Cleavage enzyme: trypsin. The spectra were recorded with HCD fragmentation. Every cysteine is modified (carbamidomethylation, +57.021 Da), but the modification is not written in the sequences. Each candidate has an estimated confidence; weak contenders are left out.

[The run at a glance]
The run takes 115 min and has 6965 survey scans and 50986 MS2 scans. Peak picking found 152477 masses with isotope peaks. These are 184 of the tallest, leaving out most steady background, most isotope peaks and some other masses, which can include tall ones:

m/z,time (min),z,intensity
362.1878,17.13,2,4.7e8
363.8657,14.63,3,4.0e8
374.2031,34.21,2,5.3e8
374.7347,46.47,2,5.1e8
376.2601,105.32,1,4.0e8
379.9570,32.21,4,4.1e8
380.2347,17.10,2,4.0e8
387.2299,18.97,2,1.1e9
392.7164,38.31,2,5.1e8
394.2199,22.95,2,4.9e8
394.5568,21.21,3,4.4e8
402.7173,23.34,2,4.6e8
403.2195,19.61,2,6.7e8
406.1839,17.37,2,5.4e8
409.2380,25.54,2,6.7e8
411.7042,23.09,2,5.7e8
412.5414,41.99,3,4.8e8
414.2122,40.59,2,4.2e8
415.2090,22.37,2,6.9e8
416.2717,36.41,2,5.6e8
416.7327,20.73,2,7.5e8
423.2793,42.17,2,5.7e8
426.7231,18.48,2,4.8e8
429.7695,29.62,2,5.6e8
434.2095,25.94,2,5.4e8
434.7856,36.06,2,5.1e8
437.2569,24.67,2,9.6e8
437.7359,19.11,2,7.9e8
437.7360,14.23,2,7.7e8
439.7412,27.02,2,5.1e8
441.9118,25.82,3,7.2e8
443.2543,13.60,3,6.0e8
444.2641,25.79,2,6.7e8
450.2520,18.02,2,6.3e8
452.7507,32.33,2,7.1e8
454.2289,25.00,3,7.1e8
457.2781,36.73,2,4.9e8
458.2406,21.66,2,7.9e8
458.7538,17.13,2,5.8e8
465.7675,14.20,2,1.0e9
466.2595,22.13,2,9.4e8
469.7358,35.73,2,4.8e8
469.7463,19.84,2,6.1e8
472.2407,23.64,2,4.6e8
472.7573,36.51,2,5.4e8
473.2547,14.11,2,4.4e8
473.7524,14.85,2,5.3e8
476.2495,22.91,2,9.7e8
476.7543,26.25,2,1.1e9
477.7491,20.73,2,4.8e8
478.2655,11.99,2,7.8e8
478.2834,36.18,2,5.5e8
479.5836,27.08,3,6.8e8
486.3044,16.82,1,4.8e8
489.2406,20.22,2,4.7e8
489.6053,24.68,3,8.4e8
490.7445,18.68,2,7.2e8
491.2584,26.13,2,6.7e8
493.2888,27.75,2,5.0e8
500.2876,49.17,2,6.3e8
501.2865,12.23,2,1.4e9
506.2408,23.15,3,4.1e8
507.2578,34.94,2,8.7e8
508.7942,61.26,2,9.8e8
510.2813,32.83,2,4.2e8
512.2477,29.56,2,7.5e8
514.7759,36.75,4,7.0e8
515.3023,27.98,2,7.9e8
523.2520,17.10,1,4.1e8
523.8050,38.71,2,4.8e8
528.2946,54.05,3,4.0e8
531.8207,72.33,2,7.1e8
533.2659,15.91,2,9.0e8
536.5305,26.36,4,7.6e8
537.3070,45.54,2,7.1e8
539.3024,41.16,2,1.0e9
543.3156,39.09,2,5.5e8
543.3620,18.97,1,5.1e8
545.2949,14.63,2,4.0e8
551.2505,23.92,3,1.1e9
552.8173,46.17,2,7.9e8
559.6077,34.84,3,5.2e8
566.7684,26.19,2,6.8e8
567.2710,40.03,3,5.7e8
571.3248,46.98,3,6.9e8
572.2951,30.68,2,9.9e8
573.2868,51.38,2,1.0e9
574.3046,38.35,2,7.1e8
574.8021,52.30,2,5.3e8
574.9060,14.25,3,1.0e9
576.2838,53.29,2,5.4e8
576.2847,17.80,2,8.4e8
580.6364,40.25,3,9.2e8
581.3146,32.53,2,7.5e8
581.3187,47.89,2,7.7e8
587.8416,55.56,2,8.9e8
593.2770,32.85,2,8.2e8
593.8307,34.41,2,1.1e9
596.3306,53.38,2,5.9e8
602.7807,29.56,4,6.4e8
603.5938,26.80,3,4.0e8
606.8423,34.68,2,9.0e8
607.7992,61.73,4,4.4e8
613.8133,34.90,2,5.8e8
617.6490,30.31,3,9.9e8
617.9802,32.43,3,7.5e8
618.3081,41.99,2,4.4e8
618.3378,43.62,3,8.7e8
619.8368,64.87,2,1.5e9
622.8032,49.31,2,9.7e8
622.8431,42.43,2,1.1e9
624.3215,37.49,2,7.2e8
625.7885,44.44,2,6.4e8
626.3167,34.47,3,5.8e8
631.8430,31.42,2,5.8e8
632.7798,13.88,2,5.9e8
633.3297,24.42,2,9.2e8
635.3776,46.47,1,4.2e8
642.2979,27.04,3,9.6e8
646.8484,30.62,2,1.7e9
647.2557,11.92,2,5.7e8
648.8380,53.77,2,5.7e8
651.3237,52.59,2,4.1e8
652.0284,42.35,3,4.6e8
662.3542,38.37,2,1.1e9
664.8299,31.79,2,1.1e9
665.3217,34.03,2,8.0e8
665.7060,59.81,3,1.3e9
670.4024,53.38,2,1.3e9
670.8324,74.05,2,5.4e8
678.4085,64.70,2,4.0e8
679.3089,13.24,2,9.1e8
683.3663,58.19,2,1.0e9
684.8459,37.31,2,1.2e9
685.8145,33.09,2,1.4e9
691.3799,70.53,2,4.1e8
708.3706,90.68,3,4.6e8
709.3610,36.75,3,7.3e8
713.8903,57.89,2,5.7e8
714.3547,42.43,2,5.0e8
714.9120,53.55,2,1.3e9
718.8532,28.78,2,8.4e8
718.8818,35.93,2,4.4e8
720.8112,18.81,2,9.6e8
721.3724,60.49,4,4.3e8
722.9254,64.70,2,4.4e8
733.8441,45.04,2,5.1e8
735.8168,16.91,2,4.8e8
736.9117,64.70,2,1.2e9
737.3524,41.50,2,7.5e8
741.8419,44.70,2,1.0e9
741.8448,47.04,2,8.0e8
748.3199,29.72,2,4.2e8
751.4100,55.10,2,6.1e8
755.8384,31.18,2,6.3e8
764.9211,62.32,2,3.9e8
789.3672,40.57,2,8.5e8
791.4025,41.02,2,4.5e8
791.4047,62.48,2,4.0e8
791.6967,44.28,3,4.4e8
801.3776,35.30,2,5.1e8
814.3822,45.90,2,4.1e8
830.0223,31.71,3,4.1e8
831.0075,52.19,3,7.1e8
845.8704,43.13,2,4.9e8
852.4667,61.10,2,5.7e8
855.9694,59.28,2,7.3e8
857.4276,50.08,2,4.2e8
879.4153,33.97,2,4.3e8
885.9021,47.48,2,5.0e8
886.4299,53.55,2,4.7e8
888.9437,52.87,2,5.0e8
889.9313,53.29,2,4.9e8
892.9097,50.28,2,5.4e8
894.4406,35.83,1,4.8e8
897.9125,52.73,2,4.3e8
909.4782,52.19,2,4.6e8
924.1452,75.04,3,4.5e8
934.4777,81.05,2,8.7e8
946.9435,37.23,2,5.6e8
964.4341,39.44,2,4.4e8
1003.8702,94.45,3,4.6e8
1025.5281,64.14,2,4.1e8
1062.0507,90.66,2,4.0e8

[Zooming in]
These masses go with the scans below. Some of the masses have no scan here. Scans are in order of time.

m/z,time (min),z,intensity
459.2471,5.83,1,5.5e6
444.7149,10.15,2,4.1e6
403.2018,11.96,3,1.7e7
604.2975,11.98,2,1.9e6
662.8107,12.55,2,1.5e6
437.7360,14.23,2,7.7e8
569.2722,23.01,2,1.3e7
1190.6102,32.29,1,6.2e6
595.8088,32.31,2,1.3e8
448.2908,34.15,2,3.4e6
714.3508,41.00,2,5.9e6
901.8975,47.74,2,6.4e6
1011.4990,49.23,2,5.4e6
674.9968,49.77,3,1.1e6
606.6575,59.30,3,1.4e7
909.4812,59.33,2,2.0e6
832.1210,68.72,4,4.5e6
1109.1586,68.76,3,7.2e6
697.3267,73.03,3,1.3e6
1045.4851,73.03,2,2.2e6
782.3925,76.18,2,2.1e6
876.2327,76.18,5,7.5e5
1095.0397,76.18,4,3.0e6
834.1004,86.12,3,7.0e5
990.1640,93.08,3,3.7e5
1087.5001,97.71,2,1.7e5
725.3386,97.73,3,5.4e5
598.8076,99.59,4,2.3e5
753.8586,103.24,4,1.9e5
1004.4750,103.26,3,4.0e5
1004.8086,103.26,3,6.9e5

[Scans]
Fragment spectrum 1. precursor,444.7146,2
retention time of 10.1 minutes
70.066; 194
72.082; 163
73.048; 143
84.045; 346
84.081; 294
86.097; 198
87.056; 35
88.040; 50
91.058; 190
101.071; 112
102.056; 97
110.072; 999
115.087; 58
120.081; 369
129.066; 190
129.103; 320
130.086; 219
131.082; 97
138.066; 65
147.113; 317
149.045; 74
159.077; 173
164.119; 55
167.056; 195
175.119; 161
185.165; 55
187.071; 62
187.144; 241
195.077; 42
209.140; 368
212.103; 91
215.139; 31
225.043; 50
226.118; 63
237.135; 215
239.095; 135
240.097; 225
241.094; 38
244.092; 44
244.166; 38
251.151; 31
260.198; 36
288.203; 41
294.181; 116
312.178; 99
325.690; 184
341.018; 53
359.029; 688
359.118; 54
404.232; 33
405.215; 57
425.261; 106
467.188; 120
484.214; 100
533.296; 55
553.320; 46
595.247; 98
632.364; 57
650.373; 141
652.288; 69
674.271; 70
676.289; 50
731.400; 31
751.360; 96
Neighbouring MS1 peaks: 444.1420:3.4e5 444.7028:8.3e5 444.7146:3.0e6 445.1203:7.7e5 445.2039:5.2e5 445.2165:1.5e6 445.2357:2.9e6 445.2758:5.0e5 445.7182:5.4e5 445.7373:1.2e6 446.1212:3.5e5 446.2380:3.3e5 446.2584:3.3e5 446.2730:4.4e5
Ion assignments:
72.082 imm(V)
84.045 imm(Q-NH3)
84.081 imm(K-NH3)
88.040 imm(D)
101.071 imm(Q)
110.072 imm(H)
120.081 imm(F)
129.103 y1-H2O
130.086 y1-NH3
147.113 y1
209.140 a2
237.135 b2
294.181 y2
359.118 internal-DDQ
404.232 y3-H2O
405.215 y3-NH3
467.188 b4
595.247 b5
652.288 y5
751.360 y6
Proposed peptides:
1. HVDDQFK | 99%

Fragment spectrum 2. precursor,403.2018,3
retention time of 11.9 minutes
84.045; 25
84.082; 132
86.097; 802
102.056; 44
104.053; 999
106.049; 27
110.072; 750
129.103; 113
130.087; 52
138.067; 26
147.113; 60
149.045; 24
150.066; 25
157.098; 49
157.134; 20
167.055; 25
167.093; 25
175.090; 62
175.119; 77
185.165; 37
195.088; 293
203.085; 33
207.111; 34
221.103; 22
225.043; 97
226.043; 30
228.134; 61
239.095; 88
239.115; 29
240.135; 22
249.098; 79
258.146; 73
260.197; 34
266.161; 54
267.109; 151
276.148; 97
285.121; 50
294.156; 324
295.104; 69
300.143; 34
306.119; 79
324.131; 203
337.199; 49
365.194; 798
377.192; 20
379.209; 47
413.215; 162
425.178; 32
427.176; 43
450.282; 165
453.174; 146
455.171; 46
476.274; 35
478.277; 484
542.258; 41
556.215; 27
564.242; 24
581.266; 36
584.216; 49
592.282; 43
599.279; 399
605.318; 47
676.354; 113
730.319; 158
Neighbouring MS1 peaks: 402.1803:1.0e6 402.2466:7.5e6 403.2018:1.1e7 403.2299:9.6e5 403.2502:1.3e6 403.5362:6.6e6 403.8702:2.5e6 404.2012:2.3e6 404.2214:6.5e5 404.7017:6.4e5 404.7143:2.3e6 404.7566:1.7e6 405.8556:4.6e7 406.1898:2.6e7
Ion assignments:
84.045 imm(E-H2O)
84.082 imm(K-NH3)
86.097 imm(L/I)
102.056 imm(E)
104.053 imm(M)
110.072 imm(H)
129.103 y1-H2O
130.087 y1-NH3
147.113 y1
157.098 internal-GV
167.093 a2
195.088 b2
207.111 y3^2
228.134 internal-GVA
239.115 internal-EH-CO
249.098 internal-EH-H2O
258.146 y2-H2O
266.161 a3
267.109 internal-EH
276.148 b3-H2O
294.156 b3
300.143 y5^2
306.119 internal-GEH-H2O
324.131 internal-GEH
337.199 a4
365.194 b4
413.215 y3
450.282 a5
453.174 internal-GEHE
455.171 internal-MGEH
478.277 b5
542.258 y4
581.266 y5-H2O
599.279 y5
730.319 y6
Proposed peptides:
1. HGVALMGEHEK | 99%

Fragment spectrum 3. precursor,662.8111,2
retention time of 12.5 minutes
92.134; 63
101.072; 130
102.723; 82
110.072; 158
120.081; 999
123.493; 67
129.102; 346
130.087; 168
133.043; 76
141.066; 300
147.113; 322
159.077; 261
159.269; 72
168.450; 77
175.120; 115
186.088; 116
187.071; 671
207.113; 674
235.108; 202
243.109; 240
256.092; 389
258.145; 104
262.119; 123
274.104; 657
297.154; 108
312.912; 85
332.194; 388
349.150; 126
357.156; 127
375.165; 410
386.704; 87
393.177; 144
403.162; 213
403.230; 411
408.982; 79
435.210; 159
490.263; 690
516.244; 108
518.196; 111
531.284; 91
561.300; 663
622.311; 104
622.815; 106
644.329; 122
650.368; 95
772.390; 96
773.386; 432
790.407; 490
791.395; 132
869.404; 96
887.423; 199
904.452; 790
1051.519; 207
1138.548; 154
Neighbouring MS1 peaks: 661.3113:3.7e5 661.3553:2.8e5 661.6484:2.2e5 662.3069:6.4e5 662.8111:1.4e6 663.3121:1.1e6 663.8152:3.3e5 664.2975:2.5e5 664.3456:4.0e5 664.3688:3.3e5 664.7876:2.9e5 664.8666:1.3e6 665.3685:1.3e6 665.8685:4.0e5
Ion assignments:
101.072 imm(Q)
120.081 imm(F)
129.102 y1-H2O
130.087 y1-NH3
147.113 y1
159.077 a2
186.088 internal-GQ
187.071 b2
207.113 internal-SF-CO
235.108 internal-SF
243.109 internal-NQ
256.092 b3-H2O
258.145 y2-NH3
262.119 internal-FN
274.104 b3
332.194 y3
349.150 internal-SFN
386.704 y8-H2O^2
403.162 b4-H2O
403.230 y4
490.263 y5
561.300 y6
772.390 y8-H2O
773.386 y8-NH3
790.407 y8
887.423 y9-NH3
904.452 y9
1051.519 y10
1138.548 y11
Proposed peptides:
1. ADSFNQTASAGQK | 99%

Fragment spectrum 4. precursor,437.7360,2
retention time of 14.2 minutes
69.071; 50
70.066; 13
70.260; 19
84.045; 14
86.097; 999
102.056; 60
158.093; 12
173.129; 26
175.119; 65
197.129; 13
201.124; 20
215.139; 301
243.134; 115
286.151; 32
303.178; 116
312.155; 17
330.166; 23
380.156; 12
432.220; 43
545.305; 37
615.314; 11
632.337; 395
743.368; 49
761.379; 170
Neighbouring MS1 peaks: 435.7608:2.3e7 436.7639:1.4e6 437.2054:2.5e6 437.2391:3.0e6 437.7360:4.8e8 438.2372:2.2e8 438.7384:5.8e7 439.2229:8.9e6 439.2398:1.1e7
Ion assignments:
84.045 imm(E-H2O)
86.097 imm(L/I)
102.056 imm(E)
158.093 y1-NH3
173.129 internal-SL-CO
175.119 y1
201.124 internal-SL
215.139 a2
243.134 b2
286.151 y2-NH3
303.178 y2
312.155 b3-H2O
330.166 b3
432.220 y3
545.305 y4
615.314 y5-NH3
632.337 y5
743.368 y6-H2O
761.379 y6
Proposed peptides:
1. IESLEQR | 60%
2. LESLEQR | 35%

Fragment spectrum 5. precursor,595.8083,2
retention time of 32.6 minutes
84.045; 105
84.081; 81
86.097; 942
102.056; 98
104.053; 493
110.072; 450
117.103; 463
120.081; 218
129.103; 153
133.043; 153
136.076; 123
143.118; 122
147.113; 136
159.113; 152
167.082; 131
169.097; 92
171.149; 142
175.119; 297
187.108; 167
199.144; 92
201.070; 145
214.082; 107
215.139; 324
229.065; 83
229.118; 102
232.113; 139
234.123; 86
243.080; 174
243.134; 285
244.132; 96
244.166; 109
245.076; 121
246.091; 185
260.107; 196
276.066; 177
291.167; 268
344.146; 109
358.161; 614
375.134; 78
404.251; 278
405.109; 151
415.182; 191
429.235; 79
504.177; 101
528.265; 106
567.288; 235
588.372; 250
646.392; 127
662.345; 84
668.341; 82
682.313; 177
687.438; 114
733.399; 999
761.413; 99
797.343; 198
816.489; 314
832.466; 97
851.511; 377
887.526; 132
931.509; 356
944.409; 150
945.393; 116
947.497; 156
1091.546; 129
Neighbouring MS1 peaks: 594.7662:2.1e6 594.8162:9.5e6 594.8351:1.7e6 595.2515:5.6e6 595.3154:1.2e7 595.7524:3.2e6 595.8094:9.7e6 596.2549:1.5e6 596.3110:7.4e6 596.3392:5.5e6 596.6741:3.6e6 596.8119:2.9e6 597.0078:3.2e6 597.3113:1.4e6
Ion assignments:
84.045 imm(E-H2O)
84.081 imm(K-NH3)
86.097 imm(L/I)
102.056 imm(E)
129.103 y1-H2O
133.043 imm(C(cam))
147.113 y1
232.113 a2
260.107 b2
291.167 y3
344.146 internal-DEV
375.134 b3
404.251 y4
405.109 internal-CDE
415.182 internal-DEVA
504.177 b4
588.372 y6
687.438 y7
816.489 y8
931.509 y9
1091.546 y10
Proposed peptides:
1. VCDEVAIIGSK | 99%

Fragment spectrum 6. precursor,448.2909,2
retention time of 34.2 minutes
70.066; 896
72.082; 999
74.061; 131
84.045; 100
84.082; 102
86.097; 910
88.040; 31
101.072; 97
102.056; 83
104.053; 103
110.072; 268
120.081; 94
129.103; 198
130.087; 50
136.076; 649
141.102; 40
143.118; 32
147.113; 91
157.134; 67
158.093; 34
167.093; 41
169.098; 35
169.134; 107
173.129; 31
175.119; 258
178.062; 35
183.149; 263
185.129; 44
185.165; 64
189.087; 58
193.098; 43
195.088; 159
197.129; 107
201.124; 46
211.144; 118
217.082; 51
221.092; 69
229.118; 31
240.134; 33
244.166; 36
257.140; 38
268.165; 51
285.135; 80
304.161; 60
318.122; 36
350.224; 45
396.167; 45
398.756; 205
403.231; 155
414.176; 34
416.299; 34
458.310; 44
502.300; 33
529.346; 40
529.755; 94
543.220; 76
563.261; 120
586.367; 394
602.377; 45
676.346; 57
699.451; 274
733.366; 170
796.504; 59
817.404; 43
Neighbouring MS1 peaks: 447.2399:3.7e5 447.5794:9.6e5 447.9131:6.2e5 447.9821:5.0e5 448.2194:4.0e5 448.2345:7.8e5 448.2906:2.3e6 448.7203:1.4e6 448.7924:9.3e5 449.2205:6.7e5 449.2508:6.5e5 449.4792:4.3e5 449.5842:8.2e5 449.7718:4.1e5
Ion assignments:
70.066 imm(P)
72.082 imm(V)
86.097 imm(L/I)
157.134 internal-AL-CO
158.093 y1-NH3
169.134 a2
175.119 y1
183.149 internal-PL-CO
185.129 internal-AL
197.129 b2
211.144 internal-PL
268.165 internal-PLG
398.756 y8^2
458.310 y4
529.346 y5
586.367 y6
699.451 y7
796.504 y8
Proposed peptides:
1. VPLGAALVR | 99%

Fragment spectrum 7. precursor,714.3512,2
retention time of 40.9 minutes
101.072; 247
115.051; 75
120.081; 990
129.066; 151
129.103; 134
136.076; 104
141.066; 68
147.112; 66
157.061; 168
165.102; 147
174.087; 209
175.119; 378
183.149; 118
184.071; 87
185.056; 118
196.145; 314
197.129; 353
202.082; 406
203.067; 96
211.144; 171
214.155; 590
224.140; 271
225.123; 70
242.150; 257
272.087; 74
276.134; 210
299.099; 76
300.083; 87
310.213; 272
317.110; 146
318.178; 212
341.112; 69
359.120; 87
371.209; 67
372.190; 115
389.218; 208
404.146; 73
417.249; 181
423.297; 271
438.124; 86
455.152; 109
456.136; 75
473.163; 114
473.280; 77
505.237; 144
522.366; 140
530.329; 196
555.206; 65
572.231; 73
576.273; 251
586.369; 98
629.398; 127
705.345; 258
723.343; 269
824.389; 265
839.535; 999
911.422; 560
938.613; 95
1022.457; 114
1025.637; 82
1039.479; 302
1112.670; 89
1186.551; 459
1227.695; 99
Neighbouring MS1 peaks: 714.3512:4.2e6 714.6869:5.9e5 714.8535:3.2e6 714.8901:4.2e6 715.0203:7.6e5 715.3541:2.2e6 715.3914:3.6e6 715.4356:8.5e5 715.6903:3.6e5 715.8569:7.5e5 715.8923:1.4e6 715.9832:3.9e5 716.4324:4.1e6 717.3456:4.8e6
Ion assignments:
101.072 a1
120.081 imm(F)
175.119 y1
214.155 a2
224.140 b2-H2O
225.123 b2-NH3
242.150 b2
276.134 internal-FQ
371.209 b3-H2O
372.190 b3-NH3
389.218 b3
505.237 y4
576.273 y5
723.343 y6
824.389 y7
911.422 y8
1022.457 y9-NH3
1039.479 y9
1186.551 y10
Proposed peptides:
1. QLFQSTFATNDR | 99%
Likely also present: NSDSSVPIVLVGNK, 2+, precursor 714.89. Ions: y1 147.112, b2 202.082, b3 317.110, y3 318.178, y4 417.249, y5 530.329, y6 629.398, y8 839.535, y10 1025.637, y11 1112.670, y12 1227.695

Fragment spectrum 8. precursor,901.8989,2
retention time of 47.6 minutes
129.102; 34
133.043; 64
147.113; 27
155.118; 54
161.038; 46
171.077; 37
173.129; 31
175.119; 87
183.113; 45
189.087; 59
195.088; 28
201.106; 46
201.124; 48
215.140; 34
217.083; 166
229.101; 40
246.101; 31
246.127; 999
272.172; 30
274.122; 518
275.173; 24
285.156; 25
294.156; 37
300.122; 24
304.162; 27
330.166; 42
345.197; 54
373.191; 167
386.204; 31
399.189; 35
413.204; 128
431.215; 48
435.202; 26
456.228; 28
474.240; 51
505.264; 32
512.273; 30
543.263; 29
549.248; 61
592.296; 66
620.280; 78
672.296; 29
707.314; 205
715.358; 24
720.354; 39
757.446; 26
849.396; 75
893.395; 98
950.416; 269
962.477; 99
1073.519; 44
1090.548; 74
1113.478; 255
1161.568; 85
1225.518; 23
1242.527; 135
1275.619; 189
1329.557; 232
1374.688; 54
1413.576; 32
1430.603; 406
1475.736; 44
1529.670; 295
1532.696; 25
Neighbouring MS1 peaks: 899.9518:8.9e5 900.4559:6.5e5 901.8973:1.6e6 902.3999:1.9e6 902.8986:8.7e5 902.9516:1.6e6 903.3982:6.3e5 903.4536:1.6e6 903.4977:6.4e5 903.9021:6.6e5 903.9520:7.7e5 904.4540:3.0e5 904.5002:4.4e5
Ion assignments:
133.043 a1
171.077 internal-TS-H2O
173.129 internal-VT-CO
175.119 y1
183.113 internal-VT-H2O
189.087 internal-TS
201.124 internal-VT
217.083 internal-SE
246.127 a2
274.122 b2
304.162 y2
345.197 a3
373.191 b3
435.202 y3
456.228 b4-H2O
474.240 b4
543.263 b5-H2O
549.248 y4
620.280 y5
672.296 b6-H2O
707.314 y6
893.395 y7
950.416 y8
1113.478 y9
1242.527 y10
1329.557 y11
1413.576 y12-NH3
1430.603 y12
1529.670 y13
Proposed peptides:
1. CIVTSEYGWSANMER | 99%

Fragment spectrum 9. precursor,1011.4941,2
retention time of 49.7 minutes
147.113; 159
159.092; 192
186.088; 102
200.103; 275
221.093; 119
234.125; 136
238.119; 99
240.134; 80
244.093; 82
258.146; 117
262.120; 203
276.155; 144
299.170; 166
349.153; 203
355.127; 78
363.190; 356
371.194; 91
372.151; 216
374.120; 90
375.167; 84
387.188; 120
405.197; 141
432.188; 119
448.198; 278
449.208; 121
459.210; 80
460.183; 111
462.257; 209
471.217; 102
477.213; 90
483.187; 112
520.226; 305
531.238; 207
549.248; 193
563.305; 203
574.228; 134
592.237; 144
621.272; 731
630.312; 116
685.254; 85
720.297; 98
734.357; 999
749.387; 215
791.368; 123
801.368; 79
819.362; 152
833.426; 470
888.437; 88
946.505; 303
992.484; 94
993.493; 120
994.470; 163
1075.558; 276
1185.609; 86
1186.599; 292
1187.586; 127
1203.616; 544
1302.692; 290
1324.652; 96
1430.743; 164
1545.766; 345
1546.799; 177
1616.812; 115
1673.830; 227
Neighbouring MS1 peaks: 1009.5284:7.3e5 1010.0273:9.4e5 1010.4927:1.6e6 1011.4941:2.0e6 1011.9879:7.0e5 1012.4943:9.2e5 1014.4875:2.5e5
Ion assignments:
147.113 y1
186.088 internal-GQ
221.093 b2
244.093 internal-DQ
258.146 y2-H2O
276.155 y2
349.153 b3
371.194 internal-QEL
372.151 internal-QGAD
374.120 internal-DEE
387.188 y3-H2O
405.197 y3
459.210 internal-LTDE
460.183 b5-NH3
477.213 b5
520.226 y4
574.228 b6-H2O
592.237 b6
621.272 y5
720.297 b7
734.357 y6
791.368 a8
801.368 b8-H2O
819.362 b8
833.426 y7
946.505 y8
1075.558 y9
1185.609 y10-H2O
1186.599 y10-NH3
1203.616 y10
1302.692 y11
1430.743 y12
1545.766 y13
1616.812 y14
1673.830 y15
Proposed peptides:
1. YGQGADQVQELVLTDEEK | 99%

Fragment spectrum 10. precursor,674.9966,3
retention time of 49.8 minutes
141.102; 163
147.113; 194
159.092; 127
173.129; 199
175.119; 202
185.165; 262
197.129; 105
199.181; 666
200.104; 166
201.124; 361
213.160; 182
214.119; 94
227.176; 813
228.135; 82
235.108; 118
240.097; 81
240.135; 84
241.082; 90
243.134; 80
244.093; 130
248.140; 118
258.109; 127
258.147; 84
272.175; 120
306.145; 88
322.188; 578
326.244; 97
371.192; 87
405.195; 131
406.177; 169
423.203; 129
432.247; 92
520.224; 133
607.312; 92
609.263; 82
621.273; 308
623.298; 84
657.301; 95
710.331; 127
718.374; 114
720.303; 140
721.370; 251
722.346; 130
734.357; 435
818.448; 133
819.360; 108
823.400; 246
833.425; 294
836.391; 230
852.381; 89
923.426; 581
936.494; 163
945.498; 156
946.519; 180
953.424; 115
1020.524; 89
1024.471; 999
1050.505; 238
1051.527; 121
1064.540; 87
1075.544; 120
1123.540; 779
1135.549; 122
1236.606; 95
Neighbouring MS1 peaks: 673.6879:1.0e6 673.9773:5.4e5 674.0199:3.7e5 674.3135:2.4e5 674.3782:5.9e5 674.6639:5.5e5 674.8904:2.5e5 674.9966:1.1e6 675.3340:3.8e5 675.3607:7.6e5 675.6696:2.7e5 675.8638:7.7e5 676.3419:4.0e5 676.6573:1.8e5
Ion assignments:
147.113 y1
258.147 y2-H2O
405.195 y3
406.177 b4
520.224 y4
621.273 y5
720.303 b7
734.357 y6
819.360 b8
833.425 y7
946.519 y8
1075.544 y9
Proposed peptides:
1. YGQGADQVQELVLTDEEK isolated at M+1 | 99%

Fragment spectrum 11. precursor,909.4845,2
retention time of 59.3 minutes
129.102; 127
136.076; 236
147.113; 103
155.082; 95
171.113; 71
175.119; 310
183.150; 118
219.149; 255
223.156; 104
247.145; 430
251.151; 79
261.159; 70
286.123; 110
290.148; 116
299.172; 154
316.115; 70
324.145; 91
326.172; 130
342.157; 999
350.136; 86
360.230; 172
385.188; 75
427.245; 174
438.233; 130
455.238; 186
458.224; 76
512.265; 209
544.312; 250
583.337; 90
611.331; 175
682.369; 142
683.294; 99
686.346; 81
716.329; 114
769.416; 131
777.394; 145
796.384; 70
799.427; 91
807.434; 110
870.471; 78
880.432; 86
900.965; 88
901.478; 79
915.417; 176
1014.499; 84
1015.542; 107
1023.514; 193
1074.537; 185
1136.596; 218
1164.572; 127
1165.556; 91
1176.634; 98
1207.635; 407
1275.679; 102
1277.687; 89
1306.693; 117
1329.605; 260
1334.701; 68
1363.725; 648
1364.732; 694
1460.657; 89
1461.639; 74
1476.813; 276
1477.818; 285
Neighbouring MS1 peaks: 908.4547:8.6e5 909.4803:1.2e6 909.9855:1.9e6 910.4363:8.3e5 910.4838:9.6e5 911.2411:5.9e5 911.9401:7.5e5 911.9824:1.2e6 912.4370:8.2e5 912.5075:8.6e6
Ion assignments:
136.076 imm(Y)
171.113 internal-LG
175.119 y1
223.156 internal-HL-CO
251.151 internal-HL
290.148 y2
299.172 internal-AIN
324.145 b3-H2O
342.157 b3
427.245 a4
455.238 b4
512.265 b5
583.337 a6
611.331 b6
682.369 b7
796.384 y6
807.434 y14^2
900.965 p-NH3^2
1023.514 y8
1136.596 y9
1207.635 y10
1306.693 y11
1363.725 y12
1364.732 y12+i
1476.813 y13
1477.818 y13+i
Proposed peptides:
1. FGHLGVAINLITYEDR | 99%
Likely also present: VFLMGEEVAQYDGAYK, 2+, precursor 910.43. Ions: y1 147.113, b2 247.145, b3 360.230, y4 438.233, y6 716.329, y8 915.417, y12 1329.605

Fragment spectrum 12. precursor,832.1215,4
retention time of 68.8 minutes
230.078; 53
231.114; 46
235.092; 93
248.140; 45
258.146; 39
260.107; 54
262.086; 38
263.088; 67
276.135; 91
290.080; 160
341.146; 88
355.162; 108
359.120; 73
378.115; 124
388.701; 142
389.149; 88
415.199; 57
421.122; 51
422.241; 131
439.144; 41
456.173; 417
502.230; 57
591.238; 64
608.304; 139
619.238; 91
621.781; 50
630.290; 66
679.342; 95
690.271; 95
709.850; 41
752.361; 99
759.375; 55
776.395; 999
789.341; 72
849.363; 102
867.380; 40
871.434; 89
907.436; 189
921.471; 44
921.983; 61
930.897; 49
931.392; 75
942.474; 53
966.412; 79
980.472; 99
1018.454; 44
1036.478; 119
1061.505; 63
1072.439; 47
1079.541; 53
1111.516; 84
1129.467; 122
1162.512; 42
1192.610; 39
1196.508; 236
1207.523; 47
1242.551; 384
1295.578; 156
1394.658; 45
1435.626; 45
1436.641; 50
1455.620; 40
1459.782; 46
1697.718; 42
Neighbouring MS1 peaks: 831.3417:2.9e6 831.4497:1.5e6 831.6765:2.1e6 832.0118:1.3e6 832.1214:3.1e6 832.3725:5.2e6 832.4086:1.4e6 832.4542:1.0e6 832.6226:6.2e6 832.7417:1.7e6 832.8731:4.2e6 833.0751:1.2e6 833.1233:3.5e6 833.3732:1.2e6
Ion assignments:
235.092 a2
248.140 internal-FQ-CO
258.146 y2-NH3
260.107 internal-VC
262.086 internal-CE-CO
263.088 b2
276.135 internal-FQ
290.080 internal-CE
341.146 internal-PDQ
355.162 internal-PAGE
359.120 internal-DQD
378.115 b3
388.701 y7^2
389.149 internal-VCE
421.122 internal-CEM
422.241 y3
456.173 internal-PDQD
502.230 internal-PAGEF
608.304 y5
619.238 internal-PDQDY
621.781 b11^2
630.290 internal-PAGEFQ
679.342 y6
690.271 internal-PDQDYA
759.375 y7-NH3
776.395 y7
849.363 b15^2
907.436 y8
930.897 b16^2
931.392 b16^2+i
966.412 b17^2
1036.478 y9
1072.439 b9
1129.467 b10
1196.508 y10
1242.551 b11
1295.578 y11
1394.658 y12
1697.718 b15
Proposed peptides:
1. MMDIDSEHLGIPDQDYAVVCEMPAGEFQK | 99%

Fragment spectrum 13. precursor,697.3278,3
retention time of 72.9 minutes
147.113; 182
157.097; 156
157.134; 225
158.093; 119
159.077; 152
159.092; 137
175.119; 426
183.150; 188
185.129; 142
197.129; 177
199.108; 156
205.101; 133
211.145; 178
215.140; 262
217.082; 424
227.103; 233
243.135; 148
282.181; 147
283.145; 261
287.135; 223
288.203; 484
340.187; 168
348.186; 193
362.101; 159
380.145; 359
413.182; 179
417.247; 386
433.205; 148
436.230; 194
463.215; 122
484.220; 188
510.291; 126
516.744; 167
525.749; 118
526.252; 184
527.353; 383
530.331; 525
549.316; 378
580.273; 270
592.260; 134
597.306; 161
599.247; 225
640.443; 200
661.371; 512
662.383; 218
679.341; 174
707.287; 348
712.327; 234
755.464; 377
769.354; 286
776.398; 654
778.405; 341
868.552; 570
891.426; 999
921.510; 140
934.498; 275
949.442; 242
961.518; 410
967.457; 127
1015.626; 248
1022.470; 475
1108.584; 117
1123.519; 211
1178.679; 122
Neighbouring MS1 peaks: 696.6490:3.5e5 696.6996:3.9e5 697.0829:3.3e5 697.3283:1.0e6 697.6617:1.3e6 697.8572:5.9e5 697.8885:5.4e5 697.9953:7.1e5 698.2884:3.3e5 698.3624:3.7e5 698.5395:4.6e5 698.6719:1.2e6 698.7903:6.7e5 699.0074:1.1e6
Ion assignments:
158.093 y1-NH3
159.092 imm(W)
175.119 y1
183.150 a2
211.145 b2
288.203 y2
340.187 b3
362.101 internal-MDD
413.182 internal-PEW
417.247 y3
484.220 internal-PEWA
530.331 y4
597.306 b5
599.247 internal-PEWAD
661.371 y5
712.327 b6
769.354 b7
776.398 y6
891.426 y7
949.442 b9-H2O
967.457 b9
1022.470 y8
1123.519 y9
Proposed peptides:
1. LPEWADGPTTMDDMIELR | 99%

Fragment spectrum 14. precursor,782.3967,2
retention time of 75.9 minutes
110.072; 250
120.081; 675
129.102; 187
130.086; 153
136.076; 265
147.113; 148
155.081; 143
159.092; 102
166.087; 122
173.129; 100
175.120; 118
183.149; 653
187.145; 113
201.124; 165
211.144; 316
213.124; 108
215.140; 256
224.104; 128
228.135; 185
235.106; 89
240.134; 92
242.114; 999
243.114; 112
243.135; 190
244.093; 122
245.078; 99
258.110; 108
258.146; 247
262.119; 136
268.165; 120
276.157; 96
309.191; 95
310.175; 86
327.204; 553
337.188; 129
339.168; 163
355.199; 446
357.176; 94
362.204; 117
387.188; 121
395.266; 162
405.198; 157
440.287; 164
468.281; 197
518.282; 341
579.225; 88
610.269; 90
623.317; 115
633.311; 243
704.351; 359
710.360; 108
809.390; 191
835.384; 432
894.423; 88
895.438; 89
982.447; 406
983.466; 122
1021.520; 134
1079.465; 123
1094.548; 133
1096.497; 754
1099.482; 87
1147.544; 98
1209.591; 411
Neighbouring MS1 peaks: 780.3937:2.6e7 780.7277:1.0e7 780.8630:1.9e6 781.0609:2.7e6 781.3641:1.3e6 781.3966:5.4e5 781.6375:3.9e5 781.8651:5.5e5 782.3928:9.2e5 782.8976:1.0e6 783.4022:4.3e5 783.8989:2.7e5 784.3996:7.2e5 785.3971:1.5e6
Ion assignments:
120.081 imm(F)
129.102 y1-H2O
130.086 y1-NH3
147.113 y1
155.081 internal-GP
183.149 internal-PL-CO
211.144 internal-PL
215.140 internal-LE-CO
224.104 b3-H2O
228.135 internal-LN
242.114 b3
243.135 internal-LE
258.146 y2-H2O
262.119 internal-NF
268.165 internal-GPL
276.157 y2
327.204 a4
337.188 b4-H2O
355.199 b4
387.188 y3-H2O
405.198 y3
440.287 a5
468.281 b5
518.282 y4
633.311 y5
704.351 y6
710.360 y12^2
835.384 y7
982.447 y8
1079.465 y9-NH3
1096.497 y9
1209.591 y10
Proposed peptides:
1. SGPLLNFMADLEEK | 90%

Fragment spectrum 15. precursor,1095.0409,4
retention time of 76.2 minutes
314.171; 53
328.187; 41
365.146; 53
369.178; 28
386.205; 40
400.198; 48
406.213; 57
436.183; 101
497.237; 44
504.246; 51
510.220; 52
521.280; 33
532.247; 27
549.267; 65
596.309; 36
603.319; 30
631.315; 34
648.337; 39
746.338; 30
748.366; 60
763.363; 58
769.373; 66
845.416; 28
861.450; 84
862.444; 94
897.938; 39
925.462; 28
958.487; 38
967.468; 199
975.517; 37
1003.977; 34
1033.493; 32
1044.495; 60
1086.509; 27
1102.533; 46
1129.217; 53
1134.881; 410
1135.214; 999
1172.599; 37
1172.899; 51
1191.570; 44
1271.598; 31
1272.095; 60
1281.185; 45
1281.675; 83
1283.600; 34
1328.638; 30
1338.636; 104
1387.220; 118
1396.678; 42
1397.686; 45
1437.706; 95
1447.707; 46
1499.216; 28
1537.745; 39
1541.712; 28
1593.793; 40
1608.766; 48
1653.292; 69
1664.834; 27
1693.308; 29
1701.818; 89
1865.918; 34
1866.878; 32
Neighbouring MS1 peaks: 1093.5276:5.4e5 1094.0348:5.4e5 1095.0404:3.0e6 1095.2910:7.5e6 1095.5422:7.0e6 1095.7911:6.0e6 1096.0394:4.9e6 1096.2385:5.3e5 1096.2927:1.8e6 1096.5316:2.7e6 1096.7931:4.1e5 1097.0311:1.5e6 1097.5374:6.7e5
Ion assignments:
314.171 internal-VDV
328.187 internal-LVD
365.146 b3
386.205 internal-SNAL
406.213 y3
436.183 b4
510.220 internal-PPEAD
532.247 b5-NH3
549.267 b5
631.315 b6-NH3
648.337 b6
746.338 b7-NH3
748.366 y7
763.363 b7
861.450 y8
958.487 b9-NH3
975.517 b9
1033.493 y10
1102.533 y30^3
1134.881 y31^3
1135.214 y31^3+i
1172.899 b32^3
1283.600 y12
1396.678 y13
1397.686 y13+i
1608.766 y15
1653.292 y30^2
1693.308 y31-NH3^2
1701.818 y31^2
1865.918 y17
Proposed peptides:
1. YSNALVDVLPPEADSSIQMLRPDEKPDISYGDIGGLDMQK | 90%

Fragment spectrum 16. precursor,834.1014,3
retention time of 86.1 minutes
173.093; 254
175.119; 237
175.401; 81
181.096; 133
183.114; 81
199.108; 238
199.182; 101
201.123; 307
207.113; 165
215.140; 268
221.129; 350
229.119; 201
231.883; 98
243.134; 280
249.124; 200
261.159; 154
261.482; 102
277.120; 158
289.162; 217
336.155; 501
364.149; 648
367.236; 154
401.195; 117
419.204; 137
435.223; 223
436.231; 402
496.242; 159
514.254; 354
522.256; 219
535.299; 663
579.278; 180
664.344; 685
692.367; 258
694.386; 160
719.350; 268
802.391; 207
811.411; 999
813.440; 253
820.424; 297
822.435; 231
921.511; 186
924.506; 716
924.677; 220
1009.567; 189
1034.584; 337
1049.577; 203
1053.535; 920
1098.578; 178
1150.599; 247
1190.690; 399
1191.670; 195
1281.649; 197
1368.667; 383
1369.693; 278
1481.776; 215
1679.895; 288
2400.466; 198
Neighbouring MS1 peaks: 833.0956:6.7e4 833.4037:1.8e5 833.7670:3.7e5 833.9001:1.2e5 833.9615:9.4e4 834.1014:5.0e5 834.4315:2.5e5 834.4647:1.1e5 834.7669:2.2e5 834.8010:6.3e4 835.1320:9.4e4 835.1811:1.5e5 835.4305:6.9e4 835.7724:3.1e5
Ion assignments:
173.093 b2
175.119 y1
181.096 internal-PT-H2O
183.114 internal-IS-H2O
199.108 internal-PT
201.123 internal-IS
215.140 internal-TI
229.119 internal-DI
243.134 internal-IE
249.124 internal-FE-CO
261.159 internal-LF
277.120 internal-FE
289.162 y2
336.155 b3
419.204 y3-NH3
435.223 b4
436.231 y3
514.254 internal-PTISD
522.256 b5
535.299 y4
579.278 b6
664.344 y5
692.367 b7
811.411 y6
820.424 b8
924.506 y7
1053.535 y8
1281.649 y10
1368.667 y11
1481.776 y12
Proposed peptides:
1. TAYVSGLQPTISDIELFEVFNR isolated at M+1 | 99%

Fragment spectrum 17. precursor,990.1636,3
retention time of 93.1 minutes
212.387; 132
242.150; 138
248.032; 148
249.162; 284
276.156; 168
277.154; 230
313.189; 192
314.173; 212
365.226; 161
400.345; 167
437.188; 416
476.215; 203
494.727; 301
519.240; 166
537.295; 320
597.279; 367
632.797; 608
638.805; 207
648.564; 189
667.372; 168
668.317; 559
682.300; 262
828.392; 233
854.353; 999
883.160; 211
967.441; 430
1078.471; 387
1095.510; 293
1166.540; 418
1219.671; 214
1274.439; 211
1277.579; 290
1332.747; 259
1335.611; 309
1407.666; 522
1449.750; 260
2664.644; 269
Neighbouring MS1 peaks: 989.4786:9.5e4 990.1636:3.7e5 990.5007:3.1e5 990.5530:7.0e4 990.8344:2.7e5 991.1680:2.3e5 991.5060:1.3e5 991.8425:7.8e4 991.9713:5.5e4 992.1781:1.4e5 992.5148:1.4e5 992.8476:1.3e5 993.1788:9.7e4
Ion assignments:
242.150 internal-LQ
249.162 a2
276.156 y2
277.154 b2
313.189 internal-LQA
314.173 internal-AEL
437.188 b3
519.240 y4
638.805 y11-H2O^2
682.300 y5
854.353 y7
967.441 y8
1078.471 y9-NH3
1095.510 y9
1166.540 y10
1277.579 y11-NH3
1335.611 b13
1407.666 y12
Proposed peptides:
1. LYCPTSSAAELAALILQAQLGDYNEEK | 90%

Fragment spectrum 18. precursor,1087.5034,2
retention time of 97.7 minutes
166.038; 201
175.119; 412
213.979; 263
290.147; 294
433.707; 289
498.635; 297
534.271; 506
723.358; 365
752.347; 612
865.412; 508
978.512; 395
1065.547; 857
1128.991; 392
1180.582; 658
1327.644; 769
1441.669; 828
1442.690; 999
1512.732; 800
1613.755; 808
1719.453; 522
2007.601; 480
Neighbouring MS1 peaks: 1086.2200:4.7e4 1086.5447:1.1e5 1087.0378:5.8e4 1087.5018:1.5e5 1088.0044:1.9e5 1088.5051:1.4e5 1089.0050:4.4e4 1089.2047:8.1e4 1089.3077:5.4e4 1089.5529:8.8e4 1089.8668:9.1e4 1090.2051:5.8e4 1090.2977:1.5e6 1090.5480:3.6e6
Ion assignments:
175.119 y1
290.147 y2
534.271 y4
752.347 y6
978.512 y8
1065.547 y9
1180.582 y10
1327.644 y11
1441.669 y12
1512.732 y13
1613.755 y14
Proposed peptides:
1. ELCSATANFDSIISMLMDR | 99%

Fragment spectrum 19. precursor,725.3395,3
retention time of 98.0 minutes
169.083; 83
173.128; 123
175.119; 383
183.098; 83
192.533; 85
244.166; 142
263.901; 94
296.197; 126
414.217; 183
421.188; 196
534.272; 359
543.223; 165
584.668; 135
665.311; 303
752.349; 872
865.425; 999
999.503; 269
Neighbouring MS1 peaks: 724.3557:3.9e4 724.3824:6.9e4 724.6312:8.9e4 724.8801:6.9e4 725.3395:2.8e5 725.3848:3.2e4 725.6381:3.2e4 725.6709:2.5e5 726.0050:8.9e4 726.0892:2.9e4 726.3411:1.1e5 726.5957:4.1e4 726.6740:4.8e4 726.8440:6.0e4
Same neutral mass as scan 18, at another charge and at about the same time. The peaks in common include scan 18's y1, y4 and y6.
Ion assignments:
175.119 y1
421.188 y3
534.272 y4
543.223 b5-H2O
665.311 y5
752.349 y6
865.425 y7
Proposed peptides:
1. ELCSATANFDSIISMLMDR | 90%

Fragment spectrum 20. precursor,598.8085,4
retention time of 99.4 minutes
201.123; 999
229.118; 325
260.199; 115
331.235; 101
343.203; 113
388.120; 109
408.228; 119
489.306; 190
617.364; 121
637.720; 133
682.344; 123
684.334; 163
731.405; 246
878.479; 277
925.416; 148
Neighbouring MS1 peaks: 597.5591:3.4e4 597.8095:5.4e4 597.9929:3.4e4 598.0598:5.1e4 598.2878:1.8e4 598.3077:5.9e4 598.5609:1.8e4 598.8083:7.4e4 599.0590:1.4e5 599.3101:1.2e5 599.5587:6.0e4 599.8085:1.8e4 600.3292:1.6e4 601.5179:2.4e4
Ion assignments:
201.123 a2
229.118 b2
260.199 y2
331.235 y3
489.306 y5
617.364 y6
684.334 b12^2
731.405 y7
878.479 y8
Proposed peptides:
1. DLLATMHQIENTFFNQASAIK | 90%

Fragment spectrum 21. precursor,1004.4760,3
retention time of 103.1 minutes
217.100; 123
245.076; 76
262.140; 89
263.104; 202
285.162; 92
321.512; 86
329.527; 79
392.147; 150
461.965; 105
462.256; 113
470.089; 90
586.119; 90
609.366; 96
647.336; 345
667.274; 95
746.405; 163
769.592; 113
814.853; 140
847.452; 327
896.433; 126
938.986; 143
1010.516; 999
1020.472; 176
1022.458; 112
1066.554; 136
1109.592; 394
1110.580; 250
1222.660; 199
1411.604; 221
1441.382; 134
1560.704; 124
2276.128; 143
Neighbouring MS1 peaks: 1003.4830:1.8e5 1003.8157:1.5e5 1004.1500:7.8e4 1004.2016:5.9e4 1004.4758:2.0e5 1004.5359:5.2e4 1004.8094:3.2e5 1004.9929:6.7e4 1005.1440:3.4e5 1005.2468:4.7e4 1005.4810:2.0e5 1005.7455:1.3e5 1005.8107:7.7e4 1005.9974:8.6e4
Ion assignments:
245.076 internal-DE
262.140 y2
263.104 b2
392.147 internal-EFD
462.256 y4
647.336 y6
746.405 y7
847.452 y8
1010.516 y9
1020.472 b10
1109.592 y10
1222.660 y11
1411.604 b13
Proposed peptides:
1. FDADGSGKLEFDEFCALVYTVANTVDK | 90%

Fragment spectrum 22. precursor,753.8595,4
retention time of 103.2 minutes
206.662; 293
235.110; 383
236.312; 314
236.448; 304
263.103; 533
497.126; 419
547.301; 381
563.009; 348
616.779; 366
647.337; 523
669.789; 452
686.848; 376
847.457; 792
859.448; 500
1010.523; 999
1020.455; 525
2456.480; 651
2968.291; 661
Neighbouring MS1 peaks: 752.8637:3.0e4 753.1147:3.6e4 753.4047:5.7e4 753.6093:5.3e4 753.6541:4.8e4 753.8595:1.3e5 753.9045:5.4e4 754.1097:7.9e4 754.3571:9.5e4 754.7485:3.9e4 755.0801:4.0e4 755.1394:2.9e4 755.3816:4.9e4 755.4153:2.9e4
Ion assignments:
235.110 a2
263.103 b2
647.337 y6
847.457 y8
1010.523 y9
1020.455 b10
Proposed peptides:
1. FDADGSGKLEFDEFCALVYTVANTVDK isolated at M+1 | 60%

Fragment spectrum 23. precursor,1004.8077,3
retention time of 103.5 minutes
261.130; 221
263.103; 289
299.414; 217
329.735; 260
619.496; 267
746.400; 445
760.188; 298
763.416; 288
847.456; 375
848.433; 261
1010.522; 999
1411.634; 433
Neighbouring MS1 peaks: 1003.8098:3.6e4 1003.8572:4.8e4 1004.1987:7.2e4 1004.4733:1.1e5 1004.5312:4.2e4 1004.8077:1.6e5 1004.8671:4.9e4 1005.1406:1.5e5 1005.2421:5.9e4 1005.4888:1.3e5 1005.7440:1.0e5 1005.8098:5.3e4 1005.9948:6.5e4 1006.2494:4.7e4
Ion assignments:
263.103 b2
746.400 y7
847.456 y8
1010.522 y9
Proposed peptides:
1. FDADGSGKLEFDEFCALVYTVANTVDK isolated at M+1 | 60%

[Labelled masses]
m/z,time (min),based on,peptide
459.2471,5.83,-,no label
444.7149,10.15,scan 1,HVDDQFK
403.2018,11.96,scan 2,HGVALMGEHEK
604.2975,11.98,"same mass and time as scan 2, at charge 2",HGVALMGEHEK
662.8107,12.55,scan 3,ADSFNQTASAGQK
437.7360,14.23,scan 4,IESLEQR (I or L uncertain)
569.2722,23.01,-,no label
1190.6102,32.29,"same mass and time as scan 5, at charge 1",VCDEVAIIGSK
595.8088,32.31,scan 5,VCDEVAIIGSK
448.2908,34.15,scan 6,VPLGAALVR
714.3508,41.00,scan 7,QLFQSTFATNDR
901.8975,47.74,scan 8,CIVTSEYGWSANMER
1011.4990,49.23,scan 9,YGQGADQVQELVLTDEEK
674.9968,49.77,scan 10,YGQGADQVQELVLTDEEK isolated at M+1
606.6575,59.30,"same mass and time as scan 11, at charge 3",FGHLGVAINLITYEDR
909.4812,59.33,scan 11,FGHLGVAINLITYEDR
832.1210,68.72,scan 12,MMDIDSEHLGIPDQDYAVVCEMPAGEFQK
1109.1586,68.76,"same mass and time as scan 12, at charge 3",MMDIDSEHLGIPDQDYAVVCEMPAGEFQK
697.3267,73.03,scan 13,LPEWADGPTTMDDMIELR
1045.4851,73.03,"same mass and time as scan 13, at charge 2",LPEWADGPTTMDDMIELR
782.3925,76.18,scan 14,SGPLLNFMADLEEK
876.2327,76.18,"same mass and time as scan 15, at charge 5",YSNALVDVLPPEADSSIQMLRPDEKPDISYGDIGGLDMQK
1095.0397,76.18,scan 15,YSNALVDVLPPEADSSIQMLRPDEKPDISYGDIGGLDMQK
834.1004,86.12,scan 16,TAYVSGLQPTISDIELFEVFNR isolated at M+1
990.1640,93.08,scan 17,LYCPTSSAAELAALILQAQLGDYNEEK
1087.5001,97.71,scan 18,ELCSATANFDSIISMLMDR
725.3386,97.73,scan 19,ELCSATANFDSIISMLMDR
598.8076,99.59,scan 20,DLLATMHQIENTFFNQASAIK
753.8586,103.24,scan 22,FDADGSGKLEFDEFCALVYTVANTVDK isolated at M+1 (uncertain)
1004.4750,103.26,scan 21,FDADGSGKLEFDEFCALVYTVANTVDK
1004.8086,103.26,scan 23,FDADGSGKLEFDEFCALVYTVANTVDK isolated at M+1 (uncertain)